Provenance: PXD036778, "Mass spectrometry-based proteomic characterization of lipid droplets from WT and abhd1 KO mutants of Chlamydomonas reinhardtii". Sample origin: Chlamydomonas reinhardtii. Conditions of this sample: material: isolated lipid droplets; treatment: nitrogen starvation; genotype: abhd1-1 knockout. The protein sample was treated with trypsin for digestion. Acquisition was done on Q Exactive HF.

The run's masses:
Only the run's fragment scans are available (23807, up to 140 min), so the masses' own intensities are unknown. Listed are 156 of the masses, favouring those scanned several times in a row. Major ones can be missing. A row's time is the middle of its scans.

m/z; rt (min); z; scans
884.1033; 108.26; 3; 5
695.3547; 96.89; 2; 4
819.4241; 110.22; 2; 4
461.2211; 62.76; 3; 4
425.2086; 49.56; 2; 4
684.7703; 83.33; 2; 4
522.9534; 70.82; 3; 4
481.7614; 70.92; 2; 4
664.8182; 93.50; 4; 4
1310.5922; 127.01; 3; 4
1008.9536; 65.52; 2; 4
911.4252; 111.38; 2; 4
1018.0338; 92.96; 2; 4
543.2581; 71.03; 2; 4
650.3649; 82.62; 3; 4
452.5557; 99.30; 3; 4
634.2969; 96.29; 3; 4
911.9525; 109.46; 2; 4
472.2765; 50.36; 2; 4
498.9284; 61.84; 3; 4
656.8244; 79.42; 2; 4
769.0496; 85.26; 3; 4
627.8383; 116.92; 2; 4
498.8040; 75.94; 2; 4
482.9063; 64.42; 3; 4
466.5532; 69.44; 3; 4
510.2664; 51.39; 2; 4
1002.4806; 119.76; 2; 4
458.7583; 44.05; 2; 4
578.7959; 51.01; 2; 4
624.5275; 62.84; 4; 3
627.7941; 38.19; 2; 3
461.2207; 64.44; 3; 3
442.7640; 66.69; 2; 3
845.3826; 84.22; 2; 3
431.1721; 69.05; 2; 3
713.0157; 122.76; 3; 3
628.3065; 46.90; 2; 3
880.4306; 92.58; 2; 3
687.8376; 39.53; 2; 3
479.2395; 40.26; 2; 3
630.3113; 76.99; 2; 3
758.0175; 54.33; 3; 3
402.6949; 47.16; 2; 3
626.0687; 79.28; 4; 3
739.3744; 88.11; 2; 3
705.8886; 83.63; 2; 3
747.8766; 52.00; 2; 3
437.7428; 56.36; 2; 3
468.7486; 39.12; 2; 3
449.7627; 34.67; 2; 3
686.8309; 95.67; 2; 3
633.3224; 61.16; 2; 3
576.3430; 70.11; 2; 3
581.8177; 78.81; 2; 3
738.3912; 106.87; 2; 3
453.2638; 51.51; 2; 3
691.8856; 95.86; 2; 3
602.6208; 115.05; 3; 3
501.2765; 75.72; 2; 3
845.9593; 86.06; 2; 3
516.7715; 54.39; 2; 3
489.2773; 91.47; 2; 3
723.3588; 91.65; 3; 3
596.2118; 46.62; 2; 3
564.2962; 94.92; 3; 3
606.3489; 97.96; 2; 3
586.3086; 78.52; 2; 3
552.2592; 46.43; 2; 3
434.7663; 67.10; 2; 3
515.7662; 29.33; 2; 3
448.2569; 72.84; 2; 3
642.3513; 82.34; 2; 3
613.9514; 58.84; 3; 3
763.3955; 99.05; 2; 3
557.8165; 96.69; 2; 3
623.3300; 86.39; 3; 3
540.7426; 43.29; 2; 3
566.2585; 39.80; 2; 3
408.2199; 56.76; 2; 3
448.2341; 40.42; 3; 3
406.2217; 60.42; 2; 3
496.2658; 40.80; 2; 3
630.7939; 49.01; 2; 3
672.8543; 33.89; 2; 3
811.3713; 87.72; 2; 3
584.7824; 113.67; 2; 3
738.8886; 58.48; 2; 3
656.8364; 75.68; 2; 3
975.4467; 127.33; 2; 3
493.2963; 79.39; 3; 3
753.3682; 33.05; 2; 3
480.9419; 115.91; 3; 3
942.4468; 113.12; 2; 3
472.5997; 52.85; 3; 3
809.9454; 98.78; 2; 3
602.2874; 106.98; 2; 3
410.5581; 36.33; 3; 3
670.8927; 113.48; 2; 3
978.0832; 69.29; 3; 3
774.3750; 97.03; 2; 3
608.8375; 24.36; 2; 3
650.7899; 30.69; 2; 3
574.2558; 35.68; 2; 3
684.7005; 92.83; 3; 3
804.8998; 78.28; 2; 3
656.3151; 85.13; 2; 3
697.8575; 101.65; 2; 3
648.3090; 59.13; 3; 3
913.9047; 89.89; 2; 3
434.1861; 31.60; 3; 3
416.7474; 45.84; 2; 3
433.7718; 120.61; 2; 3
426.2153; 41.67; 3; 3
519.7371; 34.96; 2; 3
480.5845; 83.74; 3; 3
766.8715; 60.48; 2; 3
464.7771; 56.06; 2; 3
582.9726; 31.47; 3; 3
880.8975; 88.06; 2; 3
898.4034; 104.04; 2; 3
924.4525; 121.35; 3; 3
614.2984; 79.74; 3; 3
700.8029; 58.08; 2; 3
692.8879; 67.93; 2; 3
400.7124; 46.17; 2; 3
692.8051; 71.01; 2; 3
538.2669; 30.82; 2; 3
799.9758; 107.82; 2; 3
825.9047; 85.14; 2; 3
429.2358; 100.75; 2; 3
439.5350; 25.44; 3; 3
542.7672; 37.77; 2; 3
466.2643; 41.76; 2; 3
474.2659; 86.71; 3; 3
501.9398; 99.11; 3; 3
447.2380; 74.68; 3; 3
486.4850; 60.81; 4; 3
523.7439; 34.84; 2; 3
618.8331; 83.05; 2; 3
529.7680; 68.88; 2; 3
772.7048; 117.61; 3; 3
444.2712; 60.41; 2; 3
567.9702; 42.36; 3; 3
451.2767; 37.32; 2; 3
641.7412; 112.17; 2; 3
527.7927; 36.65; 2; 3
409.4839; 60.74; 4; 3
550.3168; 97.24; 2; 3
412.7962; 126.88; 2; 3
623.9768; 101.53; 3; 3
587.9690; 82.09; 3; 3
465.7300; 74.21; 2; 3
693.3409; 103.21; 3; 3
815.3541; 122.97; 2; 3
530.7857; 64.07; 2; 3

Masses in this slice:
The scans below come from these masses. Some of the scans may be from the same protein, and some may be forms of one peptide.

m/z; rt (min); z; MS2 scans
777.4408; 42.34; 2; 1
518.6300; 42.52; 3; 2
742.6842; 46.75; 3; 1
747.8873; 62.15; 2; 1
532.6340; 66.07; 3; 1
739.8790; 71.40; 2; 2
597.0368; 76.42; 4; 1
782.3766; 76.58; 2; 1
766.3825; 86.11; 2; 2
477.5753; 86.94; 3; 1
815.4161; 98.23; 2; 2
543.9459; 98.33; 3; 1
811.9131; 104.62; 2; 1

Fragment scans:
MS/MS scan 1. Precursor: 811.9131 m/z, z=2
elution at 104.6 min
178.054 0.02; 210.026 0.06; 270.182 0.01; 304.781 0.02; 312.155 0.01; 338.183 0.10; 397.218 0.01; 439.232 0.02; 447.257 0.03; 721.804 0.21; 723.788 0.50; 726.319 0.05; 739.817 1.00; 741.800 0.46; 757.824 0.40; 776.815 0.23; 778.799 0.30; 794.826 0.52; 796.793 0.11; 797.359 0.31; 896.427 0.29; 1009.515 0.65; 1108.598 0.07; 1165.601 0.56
Leading candidate: LSEQGVLVAC[Carbamidomethyl]LDYR
Confidence: 0.99
Source protein: protein-S-isoprenylcysteine alpha-carbonyl methylesterase (CHLRE_02g119050v5, A0A2K3E3N0)
Identified fragments:
- internal GVL, 270.182
- b3-H2O, 312.155
- y2, 338.183
- y5, 726.319
- y6, 797.359
- y7, 896.427
- y8, 1009.515
- y9, 1108.598
- y10, 1165.601

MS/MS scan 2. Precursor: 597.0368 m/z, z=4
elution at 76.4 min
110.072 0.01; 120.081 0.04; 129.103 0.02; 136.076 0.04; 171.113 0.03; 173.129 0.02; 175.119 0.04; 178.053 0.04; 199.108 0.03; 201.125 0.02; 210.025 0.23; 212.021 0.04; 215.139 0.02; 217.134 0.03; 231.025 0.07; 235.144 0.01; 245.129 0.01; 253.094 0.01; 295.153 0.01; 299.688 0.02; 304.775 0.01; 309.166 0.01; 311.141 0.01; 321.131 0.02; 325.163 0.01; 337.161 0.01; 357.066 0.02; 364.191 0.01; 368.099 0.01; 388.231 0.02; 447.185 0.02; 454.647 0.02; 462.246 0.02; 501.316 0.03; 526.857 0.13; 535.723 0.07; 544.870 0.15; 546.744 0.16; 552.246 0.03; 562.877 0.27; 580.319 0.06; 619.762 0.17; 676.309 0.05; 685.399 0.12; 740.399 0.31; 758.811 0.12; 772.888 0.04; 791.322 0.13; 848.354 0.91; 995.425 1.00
Leading candidate: HDASGC[Carbamidomethyl]KGGAEPAYDALSPLAAAR
Confidence: 0.90
Source protein: protein-S-isoprenylcysteine alpha-carbonyl methylesterase (CHLRE_02g119050v5, A0A2K3E3N0)
Identified fragments:
- immonium H, 110.072
- immonium Y, 136.076
- y1, 175.119
- b2, 253.094
- y6^2+, 299.688
- y4, 388.231
- y5, 501.316
- b11^2+, 535.723
- b13^2+, 619.762
- y7, 685.399
- b15^2+, 758.811

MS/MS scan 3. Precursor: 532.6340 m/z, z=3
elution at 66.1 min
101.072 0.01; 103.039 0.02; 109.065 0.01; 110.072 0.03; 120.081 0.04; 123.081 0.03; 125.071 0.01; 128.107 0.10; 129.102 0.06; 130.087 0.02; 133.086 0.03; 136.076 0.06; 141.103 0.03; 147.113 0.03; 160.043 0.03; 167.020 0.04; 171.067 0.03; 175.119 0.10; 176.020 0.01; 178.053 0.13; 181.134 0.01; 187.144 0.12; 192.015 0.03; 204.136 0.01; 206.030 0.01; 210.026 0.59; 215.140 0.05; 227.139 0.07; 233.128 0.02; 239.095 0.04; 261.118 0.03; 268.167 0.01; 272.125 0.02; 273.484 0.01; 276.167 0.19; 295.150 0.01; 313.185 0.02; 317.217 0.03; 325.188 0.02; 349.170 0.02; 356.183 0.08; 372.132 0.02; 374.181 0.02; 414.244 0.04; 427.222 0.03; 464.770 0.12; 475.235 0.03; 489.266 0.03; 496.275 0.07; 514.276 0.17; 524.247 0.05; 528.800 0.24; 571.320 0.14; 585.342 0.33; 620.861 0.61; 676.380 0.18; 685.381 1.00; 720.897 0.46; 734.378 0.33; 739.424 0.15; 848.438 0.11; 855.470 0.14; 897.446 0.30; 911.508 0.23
Leading candidate: [Acetyl]-LAEALQTAGATRPVR
Confidence: 0.85
Source protein: protein-S-isoprenylcysteine alpha-carbonyl methylesterase (CHLRE_02g119050v5, A0A2K3E3N0)
Identified fragments:
- immonium Q, 101.072
- a1, 128.107
- y1, 175.119
- b2, 227.139
- internal AEA, 272.125
- internal ALQ, 313.185
- b3, 356.183
- y8^2+, 414.244
- b4, 427.222
- y9^2+, 464.770
- y10^2+, 528.800
- y11^2+, 585.342
- y12^2+, 620.861
- y13-H2O^2+, 676.380
- y13^2+, 685.381
- y14^2+, 720.897
- y7-NH3, 739.424
- y9-NH3, 911.508

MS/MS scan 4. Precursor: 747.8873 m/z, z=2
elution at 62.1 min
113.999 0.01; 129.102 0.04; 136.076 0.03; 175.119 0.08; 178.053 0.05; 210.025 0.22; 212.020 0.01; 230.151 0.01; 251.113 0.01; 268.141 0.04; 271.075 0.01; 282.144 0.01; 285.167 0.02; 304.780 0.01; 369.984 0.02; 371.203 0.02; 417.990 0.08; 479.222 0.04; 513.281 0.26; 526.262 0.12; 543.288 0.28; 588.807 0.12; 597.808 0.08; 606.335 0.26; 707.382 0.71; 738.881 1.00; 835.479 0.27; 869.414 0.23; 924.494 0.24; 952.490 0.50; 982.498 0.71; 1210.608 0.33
Leading candidate: QRLDLYYPPSSR
Confidence: 0.90
Source protein: protein-S-isoprenylcysteine alpha-carbonyl methylesterase (CHLRE_02g119050v5, A0A2K3E3N0)
Identified fragments:
- immonium Y, 136.076
- y1, 175.119
- b2-NH3, 268.141
- internal PPS, 282.144
- b2, 285.167
- b4, 513.281
- y5-NH3, 526.262
- y5, 543.288
- prec-H2O^2+, 738.881
- y7, 869.414
- a7, 924.494
- b7, 952.490
- y8, 982.498
- y10, 1210.608

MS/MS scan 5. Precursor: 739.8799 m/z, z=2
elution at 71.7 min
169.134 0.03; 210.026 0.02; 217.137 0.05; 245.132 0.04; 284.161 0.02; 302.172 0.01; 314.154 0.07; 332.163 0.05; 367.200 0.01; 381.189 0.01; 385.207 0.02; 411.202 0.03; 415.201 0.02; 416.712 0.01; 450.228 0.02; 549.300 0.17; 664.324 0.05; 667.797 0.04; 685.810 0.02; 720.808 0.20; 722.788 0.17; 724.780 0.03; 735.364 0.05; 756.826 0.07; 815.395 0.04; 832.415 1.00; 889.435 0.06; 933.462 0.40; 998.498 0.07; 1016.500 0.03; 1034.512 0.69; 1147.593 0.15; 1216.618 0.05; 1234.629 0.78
Leading candidate: IMSLTTPADVSSTR
Confidence: 0.99
Source protein: protein-S-isoprenylcysteine alpha-carbonyl methylesterase (CHLRE_02g119050v5, A0A2K3E3N0)
Identified fragments:
- a2, 217.137
- b2, 245.132
- internal SLT-H2O, 284.161
- internal SLT, 302.172
- b3-H2O, 314.154
- b3, 332.163
- y8^2+, 416.712
- y4, 450.228
- y5, 549.300
- y6, 664.324
- y7, 735.364
- y8-NH3, 815.395
- y8, 832.415
- y9, 933.462
- y10-H2O, 1016.500
- y10, 1034.512
- y11, 1147.593
- y12-H2O, 1216.618
- y12, 1234.629

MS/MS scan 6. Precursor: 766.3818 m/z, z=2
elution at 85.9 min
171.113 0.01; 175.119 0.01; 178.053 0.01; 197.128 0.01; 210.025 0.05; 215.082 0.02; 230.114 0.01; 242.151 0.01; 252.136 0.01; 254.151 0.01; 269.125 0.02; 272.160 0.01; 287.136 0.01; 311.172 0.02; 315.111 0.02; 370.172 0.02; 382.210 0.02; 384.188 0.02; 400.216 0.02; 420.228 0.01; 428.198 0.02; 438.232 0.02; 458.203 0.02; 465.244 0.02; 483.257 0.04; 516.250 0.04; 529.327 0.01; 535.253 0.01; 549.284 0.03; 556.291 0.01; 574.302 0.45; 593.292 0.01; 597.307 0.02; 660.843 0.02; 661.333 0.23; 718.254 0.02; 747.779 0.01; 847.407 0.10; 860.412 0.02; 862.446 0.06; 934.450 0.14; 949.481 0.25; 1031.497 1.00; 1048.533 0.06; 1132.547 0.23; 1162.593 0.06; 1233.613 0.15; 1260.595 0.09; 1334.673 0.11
Leading candidate: SALGATPSWSPGC[Carbamidomethyl]IK
Confidence: 0.99
Source protein: protein-S-isoprenylcysteine alpha-carbonyl methylesterase (CHLRE_02g119050v5, A0A2K3E3N0)
Identified fragments:
- internal LG, 171.113
- internal GAT, 230.114
- internal ALG, 242.151
- b3-H2O, 254.151
- b3, 272.160
- b4-H2O, 311.172
- internal PGC[Carbamidomethyl], 315.111
- b5-H2O, 382.210
- b5, 400.216
- y3, 420.228
- internal PGC[Carbamidomethyl]I, 428.198
- internal PSWS, 458.203
- b6-H2O, 483.257
- y9^2+, 516.250
- y5, 574.302
- y11-H2O^2+, 593.292
- y6, 661.333
- y7, 847.407
- y8, 934.450
- y9, 1031.497
- y10, 1132.547
- y12, 1260.595

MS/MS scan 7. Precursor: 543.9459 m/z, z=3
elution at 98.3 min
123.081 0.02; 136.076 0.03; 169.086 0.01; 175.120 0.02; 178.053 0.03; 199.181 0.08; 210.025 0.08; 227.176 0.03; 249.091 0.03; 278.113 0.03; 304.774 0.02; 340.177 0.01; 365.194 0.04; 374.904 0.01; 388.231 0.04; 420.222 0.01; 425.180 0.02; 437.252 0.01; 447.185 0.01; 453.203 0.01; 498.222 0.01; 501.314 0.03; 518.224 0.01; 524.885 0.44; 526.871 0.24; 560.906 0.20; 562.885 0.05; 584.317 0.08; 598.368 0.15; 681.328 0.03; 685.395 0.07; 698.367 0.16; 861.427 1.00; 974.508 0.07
Against scan 2, this peptide measures about 755.30 Da lighter. The peaks in common include scan 2's y1, y4, y5 and y7.
Leading candidate: GGAEPAYDALSPLAAAR
Confidence: 0.90
Source protein: protein-S-isoprenylcysteine alpha-carbonyl methylesterase (CHLRE_02g119050v5, A0A2K3E3N0)
Identified fragments:
- immonium Y, 136.076
- y1, 175.120
- y4, 388.231
- y5, 501.314
- y6, 598.368
- y7, 685.395
Looks chimeric with: LIYNFVYR (2+), giving b2 227.176, y3 437.252, y4 584.317, y5 698.367, y6 861.427, y7 974.508

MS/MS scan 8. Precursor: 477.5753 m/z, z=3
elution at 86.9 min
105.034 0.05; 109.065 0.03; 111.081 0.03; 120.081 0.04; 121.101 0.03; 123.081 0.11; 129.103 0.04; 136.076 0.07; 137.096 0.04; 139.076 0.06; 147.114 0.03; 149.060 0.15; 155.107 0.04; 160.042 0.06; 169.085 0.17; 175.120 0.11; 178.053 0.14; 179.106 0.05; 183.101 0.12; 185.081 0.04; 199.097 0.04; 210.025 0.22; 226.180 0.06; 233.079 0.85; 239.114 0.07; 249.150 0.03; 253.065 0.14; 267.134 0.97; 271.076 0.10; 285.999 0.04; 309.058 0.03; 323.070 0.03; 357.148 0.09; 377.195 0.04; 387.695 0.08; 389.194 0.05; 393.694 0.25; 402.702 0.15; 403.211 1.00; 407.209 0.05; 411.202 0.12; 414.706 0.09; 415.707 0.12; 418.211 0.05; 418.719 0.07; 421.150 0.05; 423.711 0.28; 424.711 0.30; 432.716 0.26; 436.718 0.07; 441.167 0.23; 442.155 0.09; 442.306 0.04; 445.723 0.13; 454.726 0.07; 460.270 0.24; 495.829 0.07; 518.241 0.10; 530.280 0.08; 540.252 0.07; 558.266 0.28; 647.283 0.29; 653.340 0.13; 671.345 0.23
Leading candidate: THTAFLLEDPMR
Confidence: 0.99
Source protein: protein-S-isoprenylcysteine alpha-carbonyl methylesterase (CHLRE_02g119050v5, A0A2K3E3N0)
Identified fragments:
- immonium F, 120.081
- y1, 175.120
- b2, 239.114
- y3, 403.211
- b4, 411.202
- y4, 518.241
- b5-H2O, 540.252
- b5, 558.266
- y5, 647.283
- b6-H2O, 653.340
- b6, 671.345

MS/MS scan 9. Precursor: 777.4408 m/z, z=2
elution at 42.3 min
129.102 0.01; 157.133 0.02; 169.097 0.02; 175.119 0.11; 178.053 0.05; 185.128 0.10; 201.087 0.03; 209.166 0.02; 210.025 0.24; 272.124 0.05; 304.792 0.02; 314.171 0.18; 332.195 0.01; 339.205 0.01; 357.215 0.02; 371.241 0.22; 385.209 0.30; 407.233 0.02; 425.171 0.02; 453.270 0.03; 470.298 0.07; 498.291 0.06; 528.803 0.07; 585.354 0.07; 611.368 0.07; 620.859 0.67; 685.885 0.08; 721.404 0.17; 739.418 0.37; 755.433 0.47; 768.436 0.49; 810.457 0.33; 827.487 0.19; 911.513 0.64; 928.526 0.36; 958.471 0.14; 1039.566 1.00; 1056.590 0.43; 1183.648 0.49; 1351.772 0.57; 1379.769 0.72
Compared with scan 3, this peptide measures about 42.01 Da lighter. The peaks in common include that scan's y1, y10^2+ and y12^2+. Moved by the same mass: scan 3's b2 to 185.128, b3 to 314.171, b4 to 385.209.
Leading candidate: LAEALQTAGATRPVR
Confidence: 0.99
Source protein: protein-S-isoprenylcysteine alpha-carbonyl methylesterase (CHLRE_02g119050v5, A0A2K3E3N0)
Identified fragments:
- a2, 157.133
- y1, 175.119
- b2, 185.128
- internal AE, 201.087
- internal AEA, 272.124
- b3, 314.171
- a4, 357.215
- y3, 371.241
- b4, 385.209
- a5, 470.298
- b5, 498.291
- y10^2+, 528.803
- y5-NH3, 611.368
- y12^2+, 620.859
- y7-NH3, 739.418
- prec-H2O^2+, 768.436
- y8-NH3, 810.457
- y8, 827.487
- y9-NH3, 911.513
- y9, 928.526
- y10-NH3, 1039.566
- y10, 1056.590
- b12, 1183.648
- a14, 1351.772
- b14, 1379.769

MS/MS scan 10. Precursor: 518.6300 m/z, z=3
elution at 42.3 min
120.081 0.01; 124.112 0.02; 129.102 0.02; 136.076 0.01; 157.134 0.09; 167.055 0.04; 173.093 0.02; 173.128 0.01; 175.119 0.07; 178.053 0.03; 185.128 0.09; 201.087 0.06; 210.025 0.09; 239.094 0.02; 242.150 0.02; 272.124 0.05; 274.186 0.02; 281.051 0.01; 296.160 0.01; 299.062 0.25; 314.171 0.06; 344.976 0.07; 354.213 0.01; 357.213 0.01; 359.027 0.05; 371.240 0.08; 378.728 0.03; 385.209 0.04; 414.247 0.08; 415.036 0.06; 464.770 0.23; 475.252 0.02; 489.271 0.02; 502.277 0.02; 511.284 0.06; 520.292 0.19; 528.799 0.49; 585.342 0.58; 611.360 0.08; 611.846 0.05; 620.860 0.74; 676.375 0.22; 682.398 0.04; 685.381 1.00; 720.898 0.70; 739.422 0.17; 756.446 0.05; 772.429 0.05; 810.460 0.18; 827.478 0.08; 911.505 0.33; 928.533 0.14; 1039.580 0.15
Same neutral mass as scan 9, in a different charge state and at about the same time. The peaks in common include scan 9's b3, b4, y1, y3, y8, y9, y10^2+ and y12^2+.
Leading candidate: LAEALQTAGATRPVR
Confidence: 0.99
Source protein: protein-S-isoprenylcysteine alpha-carbonyl methylesterase (CHLRE_02g119050v5, A0A2K3E3N0)
Identified fragments:
- a2, 157.134
- internal TA, 173.093
- y1, 175.119
- b2, 185.128
- internal AE, 201.087
- internal LQ, 242.150
- internal AEA, 272.124
- y2, 274.186
- b3-H2O, 296.160
- b3, 314.171
- y3-NH3, 354.213
- a4, 357.213
- y3, 371.240
- y7^2+, 378.728
- b4, 385.209
- y8^2+, 414.247
- y9^2+, 464.770
- y10^2+, 528.799
- y11^2+, 585.342
- y5-NH3, 611.360
- y12^2+, 620.860
- y13-H2O^2+, 676.375
- y6-NH3, 682.398
- y13^2+, 685.381
- y14^2+, 720.898
- y7-NH3, 739.422
- y7, 756.446
- y8-NH3, 810.460
- y8, 827.478
- y9-NH3, 911.505
- y9, 928.533

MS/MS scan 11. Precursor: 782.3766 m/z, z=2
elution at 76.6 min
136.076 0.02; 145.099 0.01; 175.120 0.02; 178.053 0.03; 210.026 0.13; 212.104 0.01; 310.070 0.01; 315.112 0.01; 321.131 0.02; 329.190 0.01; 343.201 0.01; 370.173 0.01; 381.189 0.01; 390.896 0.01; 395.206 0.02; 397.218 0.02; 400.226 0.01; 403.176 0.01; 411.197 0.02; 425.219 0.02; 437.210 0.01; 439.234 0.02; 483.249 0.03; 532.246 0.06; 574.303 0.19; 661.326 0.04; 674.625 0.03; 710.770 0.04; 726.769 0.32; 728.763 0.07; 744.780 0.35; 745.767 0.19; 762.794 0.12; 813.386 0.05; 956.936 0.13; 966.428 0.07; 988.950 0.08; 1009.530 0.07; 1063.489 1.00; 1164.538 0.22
Leading candidate: SALGATPSW[Dioxidation]SPGC[Carbamidomethyl]IK
Confidence: 0.40
Source protein: protein-S-isoprenylcysteine alpha-carbonyl methylesterase (CHLRE_02g119050v5, A0A2K3E3N0), if the peptide is right
Identified fragments:
- internal PGC[Carbamidomethyl], 315.112
- internal LGAT, 343.201
- b5, 400.226
- b6-H2O, 483.249
- y9^2+, 532.246
- y5, 574.303
- y6, 661.326
- y8, 966.428
- y9, 1063.489
- y10, 1164.538

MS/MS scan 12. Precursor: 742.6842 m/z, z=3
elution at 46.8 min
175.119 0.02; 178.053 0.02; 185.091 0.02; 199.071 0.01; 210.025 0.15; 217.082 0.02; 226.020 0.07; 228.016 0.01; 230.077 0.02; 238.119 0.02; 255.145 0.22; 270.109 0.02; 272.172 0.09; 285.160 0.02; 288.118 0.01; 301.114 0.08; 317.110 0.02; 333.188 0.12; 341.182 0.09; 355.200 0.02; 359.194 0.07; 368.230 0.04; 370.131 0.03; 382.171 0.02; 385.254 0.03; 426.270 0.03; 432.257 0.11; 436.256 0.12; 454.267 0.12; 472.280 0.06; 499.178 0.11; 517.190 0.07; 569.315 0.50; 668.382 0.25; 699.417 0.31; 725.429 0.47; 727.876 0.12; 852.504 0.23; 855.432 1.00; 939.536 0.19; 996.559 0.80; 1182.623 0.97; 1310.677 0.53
Leading candidate: AGGDSEPSAGSGAGEGSIAVHVGTR
Confidence: 0.99
Source protein: protein-S-isoprenylcysteine alpha-carbonyl methylesterase (CHLRE_02g119050v5, A0A2K3E3N0)
Identified fragments:
- y1, 175.119
- internal PS, 185.091
- internal SE-H2O, 199.071
- internal SE, 217.082
- internal GGD, 230.077
- y5^2+, 285.160
- b4, 301.114
- internal GGDS, 317.110
- y3, 333.188
- y4, 432.257
- b6-H2O, 499.178
- b6, 517.190
- y5, 569.315
- y6, 668.382
- y16^2+, 727.876
- y8, 852.504
- y19^2+, 855.432
- y9, 939.536
- y10, 996.559
- y12, 1182.623
- y14, 1310.677

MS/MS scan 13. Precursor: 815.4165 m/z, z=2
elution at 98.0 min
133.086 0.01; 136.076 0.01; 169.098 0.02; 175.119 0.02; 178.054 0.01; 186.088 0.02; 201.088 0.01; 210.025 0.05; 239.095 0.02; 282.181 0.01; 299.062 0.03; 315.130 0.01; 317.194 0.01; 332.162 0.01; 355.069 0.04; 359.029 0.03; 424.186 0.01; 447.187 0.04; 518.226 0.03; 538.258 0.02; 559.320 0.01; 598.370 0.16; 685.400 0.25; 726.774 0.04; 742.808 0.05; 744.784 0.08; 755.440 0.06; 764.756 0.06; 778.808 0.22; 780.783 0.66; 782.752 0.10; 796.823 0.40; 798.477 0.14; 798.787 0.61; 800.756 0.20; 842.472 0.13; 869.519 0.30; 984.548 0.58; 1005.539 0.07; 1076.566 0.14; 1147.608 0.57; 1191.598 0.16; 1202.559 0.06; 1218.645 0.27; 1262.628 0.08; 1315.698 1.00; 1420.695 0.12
Same neutral mass as scan 7, in a different charge state and at about the same time. The peaks in common include scan 7's y1, y6 and y7.
Leading candidate: GGAEPAYDALSPLAAAR
Confidence: 0.99
Source protein: protein-S-isoprenylcysteine alpha-carbonyl methylesterase (CHLRE_02g119050v5, A0A2K3E3N0)
Identified fragments:
- immonium Y, 136.076
- internal PA, 169.098
- y1, 175.119
- b3, 186.088
- internal AE, 201.088
- internal PLA, 282.181
- b4, 315.130
- y3, 317.194
- internal PAY, 332.162
- internal PAYD, 447.187
- internal PAYDA, 518.226
- y6, 598.370
- y7, 685.400
- y8, 798.477
- y9, 869.519
- y10, 984.548
- y11, 1147.608
- y12, 1218.645
- y13, 1315.698

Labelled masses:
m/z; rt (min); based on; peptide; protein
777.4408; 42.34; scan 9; LAEALQTAGATRPVR; protein-S-isoprenylcysteine alpha-carbonyl methylesterase (A0A2K3E3N0)
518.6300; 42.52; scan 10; LAEALQTAGATRPVR; protein-S-isoprenylcysteine alpha-carbonyl methylesterase (A0A2K3E3N0)
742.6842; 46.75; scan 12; AGGDSEPSAGSGAGEGSIAVHVGTR; protein-S-isoprenylcysteine alpha-carbonyl methylesterase (A0A2K3E3N0)
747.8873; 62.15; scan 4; QRLDLYYPPSSR; protein-S-isoprenylcysteine alpha-carbonyl methylesterase (A0A2K3E3N0)
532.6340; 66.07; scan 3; [Acetyl]-LAEALQTAGATRPVR; protein-S-isoprenylcysteine alpha-carbonyl methylesterase (A0A2K3E3N0)
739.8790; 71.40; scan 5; IMSLTTPADVSSTR; protein-S-isoprenylcysteine alpha-carbonyl methylesterase (A0A2K3E3N0)
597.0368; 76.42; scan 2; HDASGC[Carbamidomethyl]KGGAEPAYDALSPLAAAR; protein-S-isoprenylcysteine alpha-carbonyl methylesterase (A0A2K3E3N0)
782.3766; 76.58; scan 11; SALGATPSW[Dioxidation]SPGC[Carbamidomethyl]IK (only a guess); protein-S-isoprenylcysteine alpha-carbonyl methylesterase (A0A2K3E3N0), if the peptide is right
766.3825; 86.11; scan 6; SALGATPSWSPGC[Carbamidomethyl]IK; protein-S-isoprenylcysteine alpha-carbonyl methylesterase (A0A2K3E3N0)
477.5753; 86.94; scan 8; THTAFLLEDPMR; protein-S-isoprenylcysteine alpha-carbonyl methylesterase (A0A2K3E3N0)
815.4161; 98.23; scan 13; GGAEPAYDALSPLAAAR; protein-S-isoprenylcysteine alpha-carbonyl methylesterase (A0A2K3E3N0)
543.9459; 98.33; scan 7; GGAEPAYDALSPLAAAR; protein-S-isoprenylcysteine alpha-carbonyl methylesterase (A0A2K3E3N0)
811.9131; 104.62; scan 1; LSEQGVLVAC[Carbamidomethyl]LDYR; protein-S-isoprenylcysteine alpha-carbonyl methylesterase (A0A2K3E3N0)

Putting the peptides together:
- Scans 1, 2, 3, 4, 5, 6, 7, 8, 9, 10, 12 and 13: 9 peptides of protein-S-isoprenylcysteine alpha-carbonyl methylesterase (CHLRE_02g119050v5, A0A2K3E3N0). These scans cover residues 131-142, 175-188, 251-265, 296-309, 373-421, 453-467 and 475-486 of its 550 residues. Scan 11 may belong here too.